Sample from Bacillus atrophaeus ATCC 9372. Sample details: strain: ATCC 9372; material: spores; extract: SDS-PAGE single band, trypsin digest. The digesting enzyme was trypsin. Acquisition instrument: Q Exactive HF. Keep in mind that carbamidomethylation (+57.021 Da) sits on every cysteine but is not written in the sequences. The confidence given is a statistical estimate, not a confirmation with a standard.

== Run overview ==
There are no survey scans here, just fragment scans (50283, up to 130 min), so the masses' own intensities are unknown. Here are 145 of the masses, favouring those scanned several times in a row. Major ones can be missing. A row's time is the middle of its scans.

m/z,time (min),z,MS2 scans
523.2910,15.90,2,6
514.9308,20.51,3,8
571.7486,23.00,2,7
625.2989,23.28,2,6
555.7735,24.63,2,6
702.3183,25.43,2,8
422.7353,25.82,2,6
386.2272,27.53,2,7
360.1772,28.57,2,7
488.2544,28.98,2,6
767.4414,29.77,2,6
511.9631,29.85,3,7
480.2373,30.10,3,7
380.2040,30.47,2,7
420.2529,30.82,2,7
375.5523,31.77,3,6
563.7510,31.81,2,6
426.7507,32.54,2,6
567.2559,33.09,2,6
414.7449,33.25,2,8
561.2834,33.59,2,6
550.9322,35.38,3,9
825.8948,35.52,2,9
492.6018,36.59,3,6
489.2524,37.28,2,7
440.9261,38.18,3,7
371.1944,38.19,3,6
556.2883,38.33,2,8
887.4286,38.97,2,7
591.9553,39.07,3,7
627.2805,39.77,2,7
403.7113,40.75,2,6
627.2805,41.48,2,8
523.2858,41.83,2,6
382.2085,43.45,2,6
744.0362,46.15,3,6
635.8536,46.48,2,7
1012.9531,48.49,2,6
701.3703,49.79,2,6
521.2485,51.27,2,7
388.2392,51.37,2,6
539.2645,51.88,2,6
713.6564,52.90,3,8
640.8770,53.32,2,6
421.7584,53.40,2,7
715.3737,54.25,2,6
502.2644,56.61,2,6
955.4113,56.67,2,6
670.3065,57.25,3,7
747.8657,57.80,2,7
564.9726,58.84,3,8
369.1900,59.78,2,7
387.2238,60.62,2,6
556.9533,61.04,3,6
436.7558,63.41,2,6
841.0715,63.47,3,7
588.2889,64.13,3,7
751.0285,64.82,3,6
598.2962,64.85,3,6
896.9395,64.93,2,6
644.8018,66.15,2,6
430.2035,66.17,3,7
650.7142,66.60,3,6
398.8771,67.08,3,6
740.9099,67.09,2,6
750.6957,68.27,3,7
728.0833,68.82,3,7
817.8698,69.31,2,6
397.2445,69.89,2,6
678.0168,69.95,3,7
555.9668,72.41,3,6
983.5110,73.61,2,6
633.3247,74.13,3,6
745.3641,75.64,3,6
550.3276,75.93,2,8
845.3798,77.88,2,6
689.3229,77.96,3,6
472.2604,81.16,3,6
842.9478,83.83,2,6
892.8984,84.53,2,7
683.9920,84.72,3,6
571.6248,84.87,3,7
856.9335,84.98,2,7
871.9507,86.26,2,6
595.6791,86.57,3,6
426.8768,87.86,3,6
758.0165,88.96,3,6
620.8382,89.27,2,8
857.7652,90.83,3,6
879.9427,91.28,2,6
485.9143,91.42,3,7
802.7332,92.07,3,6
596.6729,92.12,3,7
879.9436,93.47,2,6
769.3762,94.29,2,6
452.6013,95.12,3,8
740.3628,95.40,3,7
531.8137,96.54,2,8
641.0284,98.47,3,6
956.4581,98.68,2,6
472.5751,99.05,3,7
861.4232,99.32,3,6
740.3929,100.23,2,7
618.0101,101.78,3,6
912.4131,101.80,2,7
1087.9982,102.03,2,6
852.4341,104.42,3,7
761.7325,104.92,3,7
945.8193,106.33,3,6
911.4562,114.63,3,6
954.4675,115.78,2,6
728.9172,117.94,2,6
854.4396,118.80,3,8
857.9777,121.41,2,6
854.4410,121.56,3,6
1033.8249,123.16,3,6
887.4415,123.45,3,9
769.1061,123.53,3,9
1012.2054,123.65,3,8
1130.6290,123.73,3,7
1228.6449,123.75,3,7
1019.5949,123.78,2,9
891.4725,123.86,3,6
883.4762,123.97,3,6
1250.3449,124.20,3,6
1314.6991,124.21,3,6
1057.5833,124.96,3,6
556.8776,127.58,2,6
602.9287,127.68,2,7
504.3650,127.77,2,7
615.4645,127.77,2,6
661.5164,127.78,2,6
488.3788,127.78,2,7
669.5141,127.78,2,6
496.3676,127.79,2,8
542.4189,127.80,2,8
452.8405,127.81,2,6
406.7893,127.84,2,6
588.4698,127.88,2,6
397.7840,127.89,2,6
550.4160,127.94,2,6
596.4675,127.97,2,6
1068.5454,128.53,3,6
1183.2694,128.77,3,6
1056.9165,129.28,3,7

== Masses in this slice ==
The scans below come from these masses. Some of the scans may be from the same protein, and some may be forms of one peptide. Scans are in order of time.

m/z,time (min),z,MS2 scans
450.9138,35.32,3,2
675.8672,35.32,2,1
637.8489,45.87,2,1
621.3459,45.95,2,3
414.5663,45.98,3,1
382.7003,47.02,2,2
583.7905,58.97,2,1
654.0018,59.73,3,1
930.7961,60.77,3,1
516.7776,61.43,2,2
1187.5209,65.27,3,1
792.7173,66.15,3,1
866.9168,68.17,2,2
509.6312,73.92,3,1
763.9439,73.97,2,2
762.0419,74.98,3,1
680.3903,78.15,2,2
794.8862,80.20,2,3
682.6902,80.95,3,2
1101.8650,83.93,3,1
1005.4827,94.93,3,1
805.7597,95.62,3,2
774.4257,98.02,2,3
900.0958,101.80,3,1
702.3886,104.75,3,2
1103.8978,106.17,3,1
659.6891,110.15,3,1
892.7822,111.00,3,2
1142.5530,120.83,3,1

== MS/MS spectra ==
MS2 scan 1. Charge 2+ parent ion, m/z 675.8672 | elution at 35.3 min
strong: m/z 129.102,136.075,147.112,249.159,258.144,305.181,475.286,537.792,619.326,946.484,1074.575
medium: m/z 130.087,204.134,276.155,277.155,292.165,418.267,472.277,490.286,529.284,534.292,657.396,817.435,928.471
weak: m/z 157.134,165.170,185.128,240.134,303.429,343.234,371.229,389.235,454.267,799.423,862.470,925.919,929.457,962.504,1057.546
Possible peptides:
* LYKENNVTIEK [99%]
From: Probable manganese-dependent inorganic pyrophosphatase (ppaC, A0ABM5M2X3)
Peak labels: 147.112 y1; 276.155 y2; 389.235 y3; 490.286 y4; 817.435 y7; 946.484 y8; 1074.575 y9; 537.792 y9++; 619.326 y10++; 277.155 b2; 534.292 b4; 129.102 y1-H2O; 130.087 y1-NH3; 258.144 y2-H2O; 371.229 y3-H2O; 472.277 y4-H2O; 799.423 y7-H2O; 928.471 y8-H2O; 929.457 y8-NH3; 1057.546 y9-NH3; 529.284 b9-H2O++; 249.159 a2; 292.165 internal YK; 136.075 imm(Y)

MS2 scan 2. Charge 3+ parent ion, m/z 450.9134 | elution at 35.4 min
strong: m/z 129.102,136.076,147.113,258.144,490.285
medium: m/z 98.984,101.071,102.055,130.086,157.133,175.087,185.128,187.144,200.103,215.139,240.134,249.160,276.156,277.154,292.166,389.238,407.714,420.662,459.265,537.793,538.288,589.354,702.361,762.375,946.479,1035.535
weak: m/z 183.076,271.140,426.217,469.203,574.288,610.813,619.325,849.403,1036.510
The same neutral mass as scan 1, in a different charge state and at about the same time. Recurring here: scan 1's b2, y1, y2, y3, y4, y8, y9++ and y10++.
Possible peptides:
* LYKENNVTIEK [99%]
From: Probable manganese-dependent inorganic pyrophosphatase (ppaC, A0ABM5M2X3)
Peak labels: 147.113 y1; 276.156 y2; 389.238 y3; 490.285 y4; 589.354 y5; 946.479 y8; 537.793 y9++; 619.325 y10++; 277.154 b2; 762.375 b6; 538.288 b9++; 129.102 y1-H2O; 130.086 y1-NH3; 258.144 y2-H2O; 610.813 y10-NH3++; 249.160 a2; 187.144 internal TI-CO; 215.139 internal TI; 292.166 internal YK; 102.055 imm(E); 136.076 imm(Y)

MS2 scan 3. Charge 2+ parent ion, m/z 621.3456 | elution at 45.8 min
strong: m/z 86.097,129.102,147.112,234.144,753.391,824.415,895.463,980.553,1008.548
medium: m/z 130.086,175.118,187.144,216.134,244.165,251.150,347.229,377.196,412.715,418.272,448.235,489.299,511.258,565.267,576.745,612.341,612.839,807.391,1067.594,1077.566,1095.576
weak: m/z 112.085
Possible peptides:
* RQPELEAALSK [99%]
From: Probable manganese-dependent inorganic pyrophosphatase (ppaC, A0ABM5M2X3)
Peak labels: 147.112 y1; 234.144 y2; 347.229 y3; 418.272 y4; 489.299 y5; 511.258 b4; 753.391 b6; 377.196 b6++; 824.415 b7; 412.715 b7++; 895.463 b8; 448.235 b8++; 1008.548 b9; 1095.576 b10; 129.102 y1-H2O; 130.086 y1-NH3; 216.134 y2-H2O; 807.391 b7-NH3; 1077.566 b10-H2O; 980.553 a9; 612.341 precursor-H2O++; 612.839 precursor-NH3++; 86.097 imm(L/I); 112.085 imm(R-NH3)

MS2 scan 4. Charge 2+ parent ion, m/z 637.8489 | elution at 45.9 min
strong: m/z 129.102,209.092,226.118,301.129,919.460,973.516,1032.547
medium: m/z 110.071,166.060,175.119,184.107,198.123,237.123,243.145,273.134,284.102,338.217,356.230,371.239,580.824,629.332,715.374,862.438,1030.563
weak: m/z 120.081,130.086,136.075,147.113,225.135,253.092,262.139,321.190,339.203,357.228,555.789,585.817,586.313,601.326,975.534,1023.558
Possible peptides:
* NKLGFNTEPVR [99%]
From: Probable manganese-dependent inorganic pyrophosphatase (ppaC, A0ABM5M2X3)
Peak labels: 175.119 y1; 371.239 y3; 601.326 y5; 715.374 y6; 862.438 y7; 919.460 y8; 1032.547 y9; 580.824 y10++; 243.145 b2; 356.230 b3; 225.135 b2-H2O; 226.118 b2-NH3; 338.217 b3-H2O; 339.203 b3-NH3; 629.332 precursor-NH3++; 120.081 imm(F)

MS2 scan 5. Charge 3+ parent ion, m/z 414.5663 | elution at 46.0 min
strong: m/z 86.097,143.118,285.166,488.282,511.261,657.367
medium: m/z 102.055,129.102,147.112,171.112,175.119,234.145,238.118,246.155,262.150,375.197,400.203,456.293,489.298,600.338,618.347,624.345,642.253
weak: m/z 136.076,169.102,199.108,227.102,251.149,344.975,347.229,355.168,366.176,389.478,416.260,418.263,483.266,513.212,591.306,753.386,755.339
Same neutral mass as scan 3, at another charge and at about the same time. The peaks in common include scan 3's b4, b6, y1, y2, y3, y4 and y5.
Possible peptides:
* RQPELEAALSK [99%]
From: Probable manganese-dependent inorganic pyrophosphatase (ppaC, A0ABM5M2X3)
Peak labels: 147.112 y1; 234.145 y2; 347.229 y3; 418.263 y4; 489.298 y5; 618.347 y6; 285.166 b2; 511.261 b4; 624.345 b5; 753.386 b6; 129.102 y1-H2O; 600.338 y6-H2O; 483.266 a4; 86.097 imm(L/I); 102.055 imm(E)
Further peaks fit a co-eluting peptide: IHDM[+15.9949]ELLEAR (3+), giving 175.119 y1; 246.155 y2; 251.149 b2; 366.176 b3; 375.197 y3; 488.282 y4; 513.212 b4; 642.253 b5; 755.339 b6

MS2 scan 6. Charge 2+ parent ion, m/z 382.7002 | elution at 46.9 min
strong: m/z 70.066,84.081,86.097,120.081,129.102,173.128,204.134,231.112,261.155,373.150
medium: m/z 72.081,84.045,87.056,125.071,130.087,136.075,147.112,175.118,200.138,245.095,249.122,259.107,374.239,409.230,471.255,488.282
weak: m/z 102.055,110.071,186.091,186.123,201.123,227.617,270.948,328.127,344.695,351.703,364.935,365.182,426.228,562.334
Possible peptides:
* EFNLGGK [99%]
From: Probable manganese-dependent inorganic pyrophosphatase (ppaC, A0ABM5M2X3)
Peak labels: 147.112 y1; 204.134 y2; 261.155 y3; 374.239 y4; 488.282 y5; 129.102 y1-H2O; 130.087 y1-NH3; 186.123 y2-H2O; 471.255 y5-NH3; 259.107 b2-H2O; 373.150 b3-H2O; 102.055 a1; 249.122 a2; 84.045 imm(E-H2O); 84.081 imm(K-NH3); 86.097 imm(L/I); 87.056 imm(N); 120.081 imm(F)

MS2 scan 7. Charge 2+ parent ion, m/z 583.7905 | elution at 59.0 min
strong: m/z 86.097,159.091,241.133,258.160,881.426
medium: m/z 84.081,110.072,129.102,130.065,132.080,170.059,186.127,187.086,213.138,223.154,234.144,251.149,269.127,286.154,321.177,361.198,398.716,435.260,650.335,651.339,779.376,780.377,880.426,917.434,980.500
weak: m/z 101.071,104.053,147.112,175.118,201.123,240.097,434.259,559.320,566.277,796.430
Possible peptides:
* WVTESELSSK via the M+1 peak [99%]
From: DUF1541 domain-containing protein (BATR1942_16685, A0ABN3ZDQ4)
Peak labels: 147.112 y1; 234.144 y2; 321.177 y3; 434.259 y4; 650.335 y6; 779.376 y7; 880.426 y8; 286.154 b2; 129.102 y1-H2O; 258.160 a2; 84.081 imm(K-NH3); 86.097 imm(L/I); 159.091 imm(W); 651.339 y6 M+1; 780.377 y7 M+1; 881.426 y8 M+1

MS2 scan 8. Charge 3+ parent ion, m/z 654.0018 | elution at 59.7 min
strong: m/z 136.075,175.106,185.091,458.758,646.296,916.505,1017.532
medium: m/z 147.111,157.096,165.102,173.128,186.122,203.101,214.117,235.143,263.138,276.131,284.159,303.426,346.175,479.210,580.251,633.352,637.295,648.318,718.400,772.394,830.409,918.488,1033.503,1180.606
Possible peptides:
* TTVYTVDYTPTTGGEKVK [90%]
From: DUF1541 domain-containing protein (BATR1942_16685, A0ABN3ZDQ4)
Peak labels: 147.111 y1; 718.400 y7; 916.505 y9; 458.758 y9++; 1017.532 y10; 1180.606 y11; 648.318 y12++; 203.101 b2; 185.091 b2-H2O; 284.159 b3-H2O; 175.106 a2; 235.143 internal VY-CO; 263.138 internal VY; 479.210 internal YTVD; 136.075 imm(Y)

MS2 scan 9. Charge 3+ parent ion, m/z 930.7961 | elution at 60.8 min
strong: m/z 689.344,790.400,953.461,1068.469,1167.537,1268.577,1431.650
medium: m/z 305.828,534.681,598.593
Possible peptides:
* GATGKIDSAEKTTVYTVDYTPTTGGEK [90%]
From: DUF1541 domain-containing protein (BATR1942_16685, A0ABN3ZDQ4)
Peak labels: 689.344 y7; 790.400 y8; 953.461 y9; 1068.469 y10; 1167.537 y11; 1268.577 y12; 1431.650 y13

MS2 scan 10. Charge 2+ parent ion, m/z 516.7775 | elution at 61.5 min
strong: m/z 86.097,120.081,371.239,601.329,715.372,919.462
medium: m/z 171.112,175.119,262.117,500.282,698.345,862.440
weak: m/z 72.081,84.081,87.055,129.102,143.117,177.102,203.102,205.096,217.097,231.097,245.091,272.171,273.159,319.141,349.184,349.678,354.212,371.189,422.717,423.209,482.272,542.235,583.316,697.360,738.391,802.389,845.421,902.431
Against scan 4, the neutral mass is about 242.14 Da lighter. Recurring here: scan 4's y1, y3, y5, y6, y7 and y8.
Possible peptides:
* LGFNTEPVR [99%]
From: Probable manganese-dependent inorganic pyrophosphatase (ppaC, A0ABM5M2X3)
Peak labels: 175.119 y1; 371.239 y3; 500.282 y4; 601.329 y5; 715.372 y6; 862.440 y7; 919.462 y8; 171.112 b2; 354.212 y3-NH3; 482.272 y4-H2O; 583.316 y5-H2O; 697.360 y6-H2O; 698.345 y6-NH3; 349.184 y6-H2O++; 349.678 y6-NH3++; 845.421 y7-NH3; 422.717 y7-H2O++; 423.209 y7-NH3++; 902.431 y8-NH3; 143.117 a2; 177.102 internal GF-CO; 203.102 internal TE-CO; 205.096 internal GF; 231.097 internal TE; 262.117 internal FN; 319.141 internal GFN; 72.081 imm(V); 86.097 imm(L/I); 87.055 imm(N); 120.081 imm(F)

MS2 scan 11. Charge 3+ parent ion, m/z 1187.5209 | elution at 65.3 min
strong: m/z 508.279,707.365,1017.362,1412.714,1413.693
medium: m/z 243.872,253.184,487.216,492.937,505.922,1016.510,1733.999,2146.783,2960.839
Possible peptides:
* SDQTMNMDDTHTHSESSEIPEGLTAAQHPTYK via the M+2 peak [60%]
From: DUF1541 domain-containing protein (BATR1942_16685, A0ABN3ZDQ4), if the peptide is right
Peak labels: 508.279 y4; 1016.510 y9; 1412.714 y13; 1017.362 b18++

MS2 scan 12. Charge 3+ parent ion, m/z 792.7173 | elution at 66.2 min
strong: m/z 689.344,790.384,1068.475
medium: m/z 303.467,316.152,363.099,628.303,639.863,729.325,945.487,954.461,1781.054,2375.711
Against scan 9, this peptide measures about 414.24 Da lighter. Recurring here: that scan's y7, y8 and y10.
Possible peptides:
* IDSAEKTTVYTVDYTPTTGGEK [60%]
From: DUF1541 domain-containing protein (BATR1942_16685, A0ABN3ZDQ4), if the peptide is right
Peak labels: 689.344 y7; 790.384 y8; 1068.475 y10; 316.152 b3; 945.487 b9

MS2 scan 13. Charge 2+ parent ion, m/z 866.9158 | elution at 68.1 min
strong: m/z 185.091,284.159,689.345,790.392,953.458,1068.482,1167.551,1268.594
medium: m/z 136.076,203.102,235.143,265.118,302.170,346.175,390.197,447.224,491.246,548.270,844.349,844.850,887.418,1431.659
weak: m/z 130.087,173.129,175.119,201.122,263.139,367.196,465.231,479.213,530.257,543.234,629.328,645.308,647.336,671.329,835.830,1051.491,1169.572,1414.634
Against scan 8, the neutral mass is about 227.17 Da lighter. The peaks in common include scan 8's b2. Shifted by that mass: scan 8's y7 to 491.246 (y5 here), y9 to 689.345 (y7 here), y11 to 953.458 (y9 here).
Possible peptides:
* TTVYTVDYTPTTGGEK [99%]
From: DUF1541 domain-containing protein (BATR1942_16685, A0ABN3ZDQ4)
Peak labels: 390.197 y4; 491.246 y5; 689.345 y7; 790.392 y8; 953.458 y9; 1068.482 y10; 1167.551 y11; 1268.594 y12; 1431.659 y13; 203.102 b2; 302.170 b3; 465.231 b4; 130.087 y1-NH3; 671.329 y7-H2O; 1414.634 y13-NH3; 185.091 b2-H2O; 284.159 b3-H2O; 447.224 b4-H2O; 548.270 b5-H2O; 647.336 b6-H2O; 173.129 internal TV-CO; 201.122 internal TV; 235.143 internal VY-CO; 263.139 internal VY; 265.118 internal YT; 479.213 internal YTVD; 136.076 imm(Y)

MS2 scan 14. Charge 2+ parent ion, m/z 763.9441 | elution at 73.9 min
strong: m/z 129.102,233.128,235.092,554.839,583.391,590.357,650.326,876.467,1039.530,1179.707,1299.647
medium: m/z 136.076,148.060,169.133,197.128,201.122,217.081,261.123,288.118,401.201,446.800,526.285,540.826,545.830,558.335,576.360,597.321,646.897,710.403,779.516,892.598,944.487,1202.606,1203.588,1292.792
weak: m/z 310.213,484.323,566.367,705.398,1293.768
Possible peptides:
* KKQVVPVLTDAISE [99%]
From: Probable manganese-dependent inorganic pyrophosphatase (ppaC, A0ABM5M2X3)
Peak labels: 148.060 y1; 235.092 y2; 944.487 y9; 484.323 b4; 583.391 b5; 779.516 b7; 892.598 b8; 446.800 b8++; 554.839 b10++; 1179.707 b11; 590.357 b11++; 1292.792 b12; 646.897 b12++; 217.081 y2-H2O; 401.201 y4-H2O; 566.367 b5-NH3; 545.830 b10-H2O++; 169.133 internal VP-CO; 197.128 internal VP; 201.122 internal IS; 288.118 internal TDA; 310.213 internal PVL; 526.285 internal PVLTD; 597.321 internal PVLTDA
Further peaks fit a co-eluting peptide: VKPYYGNFGINVR (2+), giving 558.335 y5; 876.467 y8; 1039.530 y9; 1299.647 y11

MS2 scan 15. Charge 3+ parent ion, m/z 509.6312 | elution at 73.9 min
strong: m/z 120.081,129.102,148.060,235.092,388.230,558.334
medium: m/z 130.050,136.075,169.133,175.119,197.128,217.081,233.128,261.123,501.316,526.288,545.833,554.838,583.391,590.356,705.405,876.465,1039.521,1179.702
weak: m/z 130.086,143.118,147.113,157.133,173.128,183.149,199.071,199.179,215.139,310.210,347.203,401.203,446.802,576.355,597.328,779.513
The same neutral mass as scan 14, in a different charge state and at about the same time. The peaks in common include that scan's b5, b7, b8++, b10++, b11, b11++, y1 and y2.
Possible peptides:
* KKQVVPVLTDAISE [99%]
From: Probable manganese-dependent inorganic pyrophosphatase (ppaC, A0ABM5M2X3)
Peak labels: 148.060 y1; 235.092 y2; 129.102 b2++; 583.391 b5; 779.513 b7; 446.802 b8++; 554.838 b10++; 1179.702 b11; 590.356 b11++; 130.050 y1-H2O; 217.081 y2-H2O; 401.203 y4-H2O; 545.833 b10-H2O++; 169.133 internal VP-CO; 197.128 internal VP; 215.139 internal LT; 310.210 internal PVL; 526.288 internal PVLTD
Further peaks fit a co-eluting peptide: VKPYYGNFGINVR (3+), giving 175.119 y1; 388.230 y3; 501.316 y4; 558.334 y5; 705.405 y6; 876.465 y8

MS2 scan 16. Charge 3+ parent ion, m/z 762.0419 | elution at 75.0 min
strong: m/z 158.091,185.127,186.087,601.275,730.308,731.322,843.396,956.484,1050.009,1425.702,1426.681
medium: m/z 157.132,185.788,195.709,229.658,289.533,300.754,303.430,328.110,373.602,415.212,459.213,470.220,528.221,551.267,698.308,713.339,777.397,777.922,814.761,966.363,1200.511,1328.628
Possible peptides:
* NASDETLKPGTDVIIEADHMK [90%]
From: DUF1541 domain-containing protein (BATR1942_16685, A0ABN3ZDQ4)
Peak labels: 415.212 y3; 601.275 y5; 730.308 y6; 843.396 y7; 1425.702 y13; 777.397 y14++; 1050.009 y19++; 186.087 b2; 731.322 b7; 956.484 b9; 1328.628 b13; 470.220 b9-NH3++; 158.091 a2

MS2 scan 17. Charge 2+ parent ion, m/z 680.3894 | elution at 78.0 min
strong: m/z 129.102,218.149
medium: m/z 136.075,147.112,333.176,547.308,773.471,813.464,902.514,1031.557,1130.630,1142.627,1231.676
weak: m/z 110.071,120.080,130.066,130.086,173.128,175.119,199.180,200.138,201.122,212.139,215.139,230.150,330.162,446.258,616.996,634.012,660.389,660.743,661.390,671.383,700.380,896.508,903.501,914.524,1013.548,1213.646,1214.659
Possible peptides:
* KTVEELITLDAK [99%]
From: Probable manganese-dependent inorganic pyrophosphatase (ppaC, A0ABM5M2X3)
Peak labels: 147.112 y1; 218.149 y2; 333.176 y3; 446.258 y4; 547.308 y5; 660.389 y6; 773.471 y7; 902.514 y8; 1031.557 y9; 1130.630 y10; 1231.676 y11; 230.150 b2; 700.380 b6; 813.464 b7; 914.524 b8; 1142.627 b10; 1213.646 b11; 129.102 y1-H2O; 130.086 y1-NH3; 200.138 y2-H2O; 201.122 y2-NH3; 1013.548 y9-H2O; 1214.659 y11-NH3; 212.139 b2-H2O; 896.508 b8-H2O; 671.383 precursor-H2O++; 215.139 internal IT; 330.162 internal TVE

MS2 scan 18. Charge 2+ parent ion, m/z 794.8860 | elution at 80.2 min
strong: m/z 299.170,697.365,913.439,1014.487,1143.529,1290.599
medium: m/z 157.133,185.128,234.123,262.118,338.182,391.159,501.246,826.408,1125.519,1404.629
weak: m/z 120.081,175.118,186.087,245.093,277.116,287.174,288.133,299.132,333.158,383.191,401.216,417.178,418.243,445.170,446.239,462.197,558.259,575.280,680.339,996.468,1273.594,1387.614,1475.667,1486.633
Possible peptides:
* IANFETSEPVYYR [99%]
From: Probable manganese-dependent inorganic pyrophosphatase (ppaC, A0ABM5M2X3)
Peak labels: 175.118 y1; 338.182 y2; 501.246 y3; 697.365 y5; 826.408 y6; 913.439 y7; 1014.487 y8; 1143.529 y9; 1290.599 y10; 1404.629 y11; 1475.667 y12; 185.128 b2; 299.170 b3; 446.239 b4; 575.280 b5; 680.339 y5-NH3; 996.468 y8-H2O; 1125.519 y9-H2O; 1387.614 y11-NH3; 558.259 b5-NH3; 157.133 a2; 418.243 a4; 186.087 internal AN; 234.123 internal NF-CO; 262.118 internal NF; 277.116 internal FE; 333.158 internal ANF; 391.159 internal NFE; 462.197 internal ANFE; 120.081 imm(F)

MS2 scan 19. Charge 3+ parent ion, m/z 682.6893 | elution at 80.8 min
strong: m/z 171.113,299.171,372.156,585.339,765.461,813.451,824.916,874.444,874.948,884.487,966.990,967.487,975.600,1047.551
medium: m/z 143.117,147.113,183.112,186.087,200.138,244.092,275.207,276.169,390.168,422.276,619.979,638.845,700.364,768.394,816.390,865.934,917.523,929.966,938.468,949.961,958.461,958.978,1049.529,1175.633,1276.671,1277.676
Possible peptides:
* LGQVNEETKYALDYFKK [99%]
From: Probable manganese-dependent inorganic pyrophosphatase (ppaC, A0ABM5M2X3)
Peak labels: 147.113 y1; 275.207 y2; 422.276 y3; 585.339 y4; 700.364 y5; 813.451 y6; 884.487 y7; 1047.551 y8; 1175.633 y9; 638.845 y10++; 824.916 y13++; 874.444 y14++; 938.468 y15++; 966.990 y16++; 171.113 b2; 299.171 b3; 865.934 y14-NH3++; 929.966 y15-NH3++; 143.117 a2; 186.087 internal GQ; 244.092 internal NE; 276.169 internal FK; 874.948 y14++ M+1; 967.487 y16++ M+1

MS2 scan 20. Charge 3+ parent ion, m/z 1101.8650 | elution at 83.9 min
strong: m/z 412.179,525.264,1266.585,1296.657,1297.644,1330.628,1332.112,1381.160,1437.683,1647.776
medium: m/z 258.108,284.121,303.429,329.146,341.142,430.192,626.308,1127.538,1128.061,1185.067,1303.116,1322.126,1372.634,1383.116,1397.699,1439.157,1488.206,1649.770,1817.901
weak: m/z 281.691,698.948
Possible peptides:
* GAEATITGAYDTTAYAVSYTPTTGGTRVENHK [90%]
From: DUF1541 domain-containing protein (BATR1942_16685, A0ABN3ZDQ4)
Peak labels: 1296.657 y12; 1397.699 y13; 1647.776 y15; 1817.901 y17; 1127.538 y21++; 1185.067 y22++; 1266.585 y23++; 1330.628 y25++; 1381.160 y26++; 1437.683 y27++; 1488.206 y28++; 258.108 b3; 329.146 b4; 430.192 b5; 1322.126 y25-NH3++; 1372.634 y26-NH3++; 412.179 b5-H2O; 525.264 b6-H2O; 626.308 b7-H2O

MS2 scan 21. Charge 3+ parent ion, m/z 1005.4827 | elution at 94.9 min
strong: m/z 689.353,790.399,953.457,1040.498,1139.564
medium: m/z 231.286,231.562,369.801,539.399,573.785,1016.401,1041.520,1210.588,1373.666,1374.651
Possible peptides:
* GMKGAEATITGAYDTTAYAVSYTPTTGGTR via the M+2 peak [60%]
From: DUF1541 domain-containing protein (BATR1942_16685, A0ABN3ZDQ4), if the peptide is right
Peak labels: 689.353 y7; 790.399 y8; 953.457 y9; 1040.498 y10; 1139.564 y11; 1210.588 y12; 1373.666 y13

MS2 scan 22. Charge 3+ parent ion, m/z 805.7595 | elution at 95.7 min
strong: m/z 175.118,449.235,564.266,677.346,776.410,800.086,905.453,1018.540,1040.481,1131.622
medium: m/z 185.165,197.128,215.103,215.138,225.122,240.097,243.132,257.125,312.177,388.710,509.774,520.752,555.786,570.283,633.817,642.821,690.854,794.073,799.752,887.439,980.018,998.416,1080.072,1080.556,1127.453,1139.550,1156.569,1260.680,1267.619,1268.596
Possible peptides:
* QQSIKDIEDVQILEVIDHHR [99%]
From: Probable manganese-dependent inorganic pyrophosphatase (ppaC, A0ABM5M2X3)
Peak labels: 175.118 y1; 312.177 y2; 449.235 y3; 225.122 y3++; 564.266 y4; 677.346 y5; 776.410 y6; 388.710 y6++; 905.453 y7; 1018.540 y8; 509.774 y8++; 1131.622 y9; 980.018 y16++; 1080.072 y18++; 257.125 b2; 642.821 b11++; 887.439 y7-H2O; 240.097 b2-NH3; 1040.481 b9-NH3; 520.752 b9-NH3++; 1139.550 b10-NH3; 570.283 b10-NH3++; 1267.619 b11-NH3; 633.817 b11-H2O++; 690.854 b12-NH3++; 799.752 precursor-H2O+++; 800.086 precursor-NH3+++; 215.103 internal DV; 215.138 internal IE-CO; 243.132 internal IE

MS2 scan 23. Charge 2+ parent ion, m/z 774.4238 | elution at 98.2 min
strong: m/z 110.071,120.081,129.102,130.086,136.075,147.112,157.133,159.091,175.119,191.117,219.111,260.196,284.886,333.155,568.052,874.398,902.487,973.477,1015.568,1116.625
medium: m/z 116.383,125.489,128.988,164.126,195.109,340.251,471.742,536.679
Possible peptides:
* AFNVTLENNTALLK [99%]
From: Probable manganese-dependent inorganic pyrophosphatase (ppaC, A0ABM5M2X3)
Peak labels: 147.112 y1; 260.196 y2; 902.487 y8; 1015.568 y9; 1116.625 y10; 219.111 b2; 333.155 b3; 129.102 y1-H2O; 130.086 y1-NH3; 191.117 a2; 120.081 imm(F)

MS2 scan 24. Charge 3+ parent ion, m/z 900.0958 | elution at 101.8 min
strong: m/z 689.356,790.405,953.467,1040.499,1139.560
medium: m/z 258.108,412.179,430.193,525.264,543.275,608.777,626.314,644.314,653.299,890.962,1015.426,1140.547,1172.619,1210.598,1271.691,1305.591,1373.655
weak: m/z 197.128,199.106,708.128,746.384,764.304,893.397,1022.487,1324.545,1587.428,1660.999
Possible peptides:
* GAEATITGAYDTTAYAVSYTPTTGGTR via the M+2 peak [90%]
From: DUF1541 domain-containing protein (BATR1942_16685, A0ABN3ZDQ4)
Peak labels: 689.356 y7; 790.405 y8; 953.467 y9; 1040.499 y10; 1139.560 y11; 1210.598 y12; 1373.655 y13; 258.108 b3; 430.193 b5; 543.275 b6; 1022.487 y10-H2O; 412.179 b5-H2O; 525.264 b6-H2O; 626.314 b7-H2O; 1305.591 b14-H2O; 199.106 internal TP

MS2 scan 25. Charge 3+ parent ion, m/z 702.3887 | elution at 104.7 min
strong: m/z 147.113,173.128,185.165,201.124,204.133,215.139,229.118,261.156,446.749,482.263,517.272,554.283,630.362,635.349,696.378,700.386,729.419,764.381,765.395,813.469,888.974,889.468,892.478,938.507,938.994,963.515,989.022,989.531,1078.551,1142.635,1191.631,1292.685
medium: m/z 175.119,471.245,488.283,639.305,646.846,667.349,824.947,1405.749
Relative to scan 17, this peptide measures about 745.38 Da heavier. Shared peaks include scan 17's b6, b7, b10 and y1. Moved by the same mass: scan 17's y2 to 963.515 (y9 here), y3 to 1078.551 (y10 here), y4 to 1191.631 (y11 here), y5 to 1292.685 (y12 here), y6 to 1405.749 (y13 here).
Possible peptides:
* KTVEELITLDAKEFNLGGK [99%]
From: Probable manganese-dependent inorganic pyrophosphatase (ppaC, A0ABM5M2X3)
Peak labels: 147.113 y1; 204.133 y2; 261.156 y3; 488.283 y5; 635.349 y6; 764.381 y7; 892.478 y8; 446.749 y8++; 963.515 y9; 482.263 y9++; 1078.551 y10; 1191.631 y11; 1292.685 y12; 646.846 y12++; 1405.749 y13; 888.974 y16++; 938.507 y17++; 989.022 y18++; 700.386 b6; 813.469 b7; 1142.635 b10; 696.378 precursor-H2O+++; 173.128 internal TV-CO; 201.124 internal TV; 215.139 internal IT; 229.118 internal VE; 471.245 internal VEEL; 889.468 y16++ M+1; 989.531 y18++ M+1

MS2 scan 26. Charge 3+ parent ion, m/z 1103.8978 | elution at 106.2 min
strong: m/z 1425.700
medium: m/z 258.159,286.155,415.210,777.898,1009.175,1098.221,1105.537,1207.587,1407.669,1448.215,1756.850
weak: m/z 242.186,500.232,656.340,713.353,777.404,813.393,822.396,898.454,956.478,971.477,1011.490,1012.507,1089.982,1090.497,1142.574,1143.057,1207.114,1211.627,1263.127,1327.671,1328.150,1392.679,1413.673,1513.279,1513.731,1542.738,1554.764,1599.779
Compared with scan 16, the neutral mass is about 1025.57 Da heavier. Recurring here: that scan's y3, y13 and y14++. Moved by the same mass: that scan's b2 to 1211.627 (b10 here).
Possible peptides:
* WVIQEEIKNASDETLKPGTDVIIEADHMK [90%]
From: DUF1541 domain-containing protein (BATR1942_16685, A0ABN3ZDQ4)
Peak labels: 415.210 y3; 956.478 y8; 1425.700 y13; 713.353 y13++; 777.404 y14++; 1142.574 y21++; 1263.127 y23++; 1327.671 y24++; 286.155 b2; 656.340 b5; 898.454 b7; 1211.627 b10; 1413.673 b12; 1542.738 b13; 822.396 b14++; 1756.850 b15; 1448.215 b26++; 1407.669 y13-H2O; 813.393 b14-H2O++; 258.159 a2; 1098.221 precursor-NH3+++; 242.186 internal IK; 500.232 internal IQEE

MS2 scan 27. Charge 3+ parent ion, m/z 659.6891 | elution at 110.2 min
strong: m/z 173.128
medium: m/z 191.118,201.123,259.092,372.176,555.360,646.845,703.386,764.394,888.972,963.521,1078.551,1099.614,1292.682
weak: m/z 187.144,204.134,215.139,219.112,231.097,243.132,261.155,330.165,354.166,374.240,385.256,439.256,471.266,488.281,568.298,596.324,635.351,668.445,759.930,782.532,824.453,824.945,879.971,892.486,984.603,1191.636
Relative to scan 25, this peptide measures about 128.10 Da lighter. Recurring here: that scan's y7, y8, y9, y10, y11, y12, y12++ and y16++.
Possible peptides:
* TVEELITLDAKEFNLGGK [99%]
From: Probable manganese-dependent inorganic pyrophosphatase (ppaC, A0ABM5M2X3)
Peak labels: 204.134 y2; 261.155 y3; 374.240 y4; 488.281 y5; 635.351 y6; 764.394 y7; 892.486 y8; 963.521 y9; 1078.551 y10; 1191.636 y11; 596.324 y11++; 1292.682 y12; 646.845 y12++; 703.386 y13++; 759.930 y14++; 824.453 y15++; 888.972 y16++; 201.123 b2; 330.165 b3; 879.971 y16-H2O++; 173.128 a2; 187.144 internal IT-CO; 215.139 internal IT; 231.097 internal EE-CO; 243.132 internal EL; 259.092 internal EE; 354.166 internal EEL-H2O; 372.176 internal EEL

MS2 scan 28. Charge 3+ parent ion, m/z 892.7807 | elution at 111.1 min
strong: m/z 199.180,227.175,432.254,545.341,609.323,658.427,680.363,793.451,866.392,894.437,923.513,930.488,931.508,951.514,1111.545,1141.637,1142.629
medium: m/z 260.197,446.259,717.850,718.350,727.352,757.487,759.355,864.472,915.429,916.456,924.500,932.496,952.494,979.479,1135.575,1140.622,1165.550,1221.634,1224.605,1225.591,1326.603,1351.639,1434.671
Possible peptides:
* ILIFGHQNPDTDTICSAIAYADLK [99%]
From: Probable manganese-dependent inorganic pyrophosphatase (ppaC, A0ABM5M2X3)
Peak labels: 260.197 y2; 446.259 y4; 609.323 y5; 680.363 y6; 793.451 y7; 864.472 y8; 951.514 y9; 1111.545 y10; 1224.605 y11; 1225.591 y22++; 227.175 b2; 923.513 b8; 1135.575 b10; 1351.639 b12; 717.850 b13-H2O++; 718.350 b13-NH3++; 199.180 a2

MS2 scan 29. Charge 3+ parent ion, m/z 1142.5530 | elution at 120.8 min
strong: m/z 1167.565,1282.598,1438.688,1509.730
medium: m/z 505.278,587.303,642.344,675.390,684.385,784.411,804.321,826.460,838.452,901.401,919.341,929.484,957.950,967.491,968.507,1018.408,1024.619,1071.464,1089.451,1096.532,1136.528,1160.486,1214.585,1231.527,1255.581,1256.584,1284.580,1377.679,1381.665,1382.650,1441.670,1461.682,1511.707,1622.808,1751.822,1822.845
Possible peptides:
* SPTCTEQDVAAAKELAEIAGVDAEEYGLNMLK via the M+2 peak [99%]
From: Probable manganese-dependent inorganic pyrophosphatase (ppaC, A0ABM5M2X3)
Peak labels: 505.278 y4; 675.390 y6; 838.452 y7; 967.491 y8; 1096.532 y9; 1167.565 y10; 1282.598 y11; 1381.665 y12; 1438.688 y13; 1509.730 y14; 1622.808 y15; 1751.822 y16; 968.507 y18++; 804.321 b7; 919.341 b8; 1018.408 b9; 1089.451 b10; 1160.486 b11; 1231.527 b12; 901.401 b17++; 957.950 b18++; 1284.580 b25-H2O++

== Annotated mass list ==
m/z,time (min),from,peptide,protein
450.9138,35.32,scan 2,LYKENNVTIEK,ppaC
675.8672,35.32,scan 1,LYKENNVTIEK,ppaC
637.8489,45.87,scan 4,NKLGFNTEPVR,ppaC
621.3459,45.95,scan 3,RQPELEAALSK,ppaC
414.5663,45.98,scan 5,RQPELEAALSK,ppaC
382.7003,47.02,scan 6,EFNLGGK,ppaC
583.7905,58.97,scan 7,WVTESELSSK via the M+1 peak,DUF1541 domain-containing protein (A0ABN3ZDQ4)
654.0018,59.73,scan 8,TTVYTVDYTPTTGGEKVK,DUF1541 domain-containing protein (A0ABN3ZDQ4)
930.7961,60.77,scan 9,GATGKIDSAEKTTVYTVDYTPTTGGEK,DUF1541 domain-containing protein (A0ABN3ZDQ4)
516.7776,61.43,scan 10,LGFNTEPVR,ppaC
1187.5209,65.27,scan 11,SDQTMNMDDTHTHSESSEIPEGLTAAQHPTYK via the M+2 peak (uncertain),"DUF1541 domain-containing protein (A0ABN3ZDQ4), if the peptide is right"
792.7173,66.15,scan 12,IDSAEKTTVYTVDYTPTTGGEK (uncertain),"DUF1541 domain-containing protein (A0ABN3ZDQ4), if the peptide is right"
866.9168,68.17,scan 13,TTVYTVDYTPTTGGEK,DUF1541 domain-containing protein (A0ABN3ZDQ4)
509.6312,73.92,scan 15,KKQVVPVLTDAISE,ppaC
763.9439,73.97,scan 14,KKQVVPVLTDAISE,ppaC
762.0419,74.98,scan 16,NASDETLKPGTDVIIEADHMK,DUF1541 domain-containing protein (A0ABN3ZDQ4)
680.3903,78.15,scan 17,KTVEELITLDAK,ppaC
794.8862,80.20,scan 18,IANFETSEPVYYR,ppaC
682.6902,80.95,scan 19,LGQVNEETKYALDYFKK,ppaC
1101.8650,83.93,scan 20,GAEATITGAYDTTAYAVSYTPTTGGTRVENHK,DUF1541 domain-containing protein (A0ABN3ZDQ4)
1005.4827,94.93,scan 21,GMKGAEATITGAYDTTAYAVSYTPTTGGTR via the M+2 peak (uncertain),"DUF1541 domain-containing protein (A0ABN3ZDQ4), if the peptide is right"
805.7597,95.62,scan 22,QQSIKDIEDVQILEVIDHHR,ppaC
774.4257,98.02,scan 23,AFNVTLENNTALLK,ppaC
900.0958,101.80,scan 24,GAEATITGAYDTTAYAVSYTPTTGGTR via the M+2 peak,DUF1541 domain-containing protein (A0ABN3ZDQ4)
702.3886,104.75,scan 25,KTVEELITLDAKEFNLGGK,ppaC
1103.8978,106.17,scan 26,WVIQEEIKNASDETLKPGTDVIIEADHMK,DUF1541 domain-containing protein (A0ABN3ZDQ4)
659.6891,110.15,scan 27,TVEELITLDAKEFNLGGK,ppaC
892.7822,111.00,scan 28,ILIFGHQNPDTDTICSAIAYADLK,ppaC
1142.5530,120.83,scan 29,SPTCTEQDVAAAKELAEIAGVDAEEYGLNMLK via the M+2 peak,ppaC

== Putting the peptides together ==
- Scans 1, 2, 3, 4, 5, 6, 10, 14, 15, 17, 18, 19, 22, 23, 25, 27, 28 and 29: 15 peptides of Probable manganese-dependent inorganic pyrophosphatase (ppaC, A0ABM5M2X3). These scans cover residues 4-55, 80-112, 126-136, 155-186, 194-212, 230-240, 277-290 and 296-309 of its 309 residues.
- Scans 7, 8, 9, 13, 16, 20, 24 and 26: 8 peptides of DUF1541 domain-containing protein (BATR1942_16685, A0ABN3ZDQ4). These scans cover residues 79-139, 143-171 and 175-184 of its 184 residues. Scans 11, 12 and 21 may belong here too.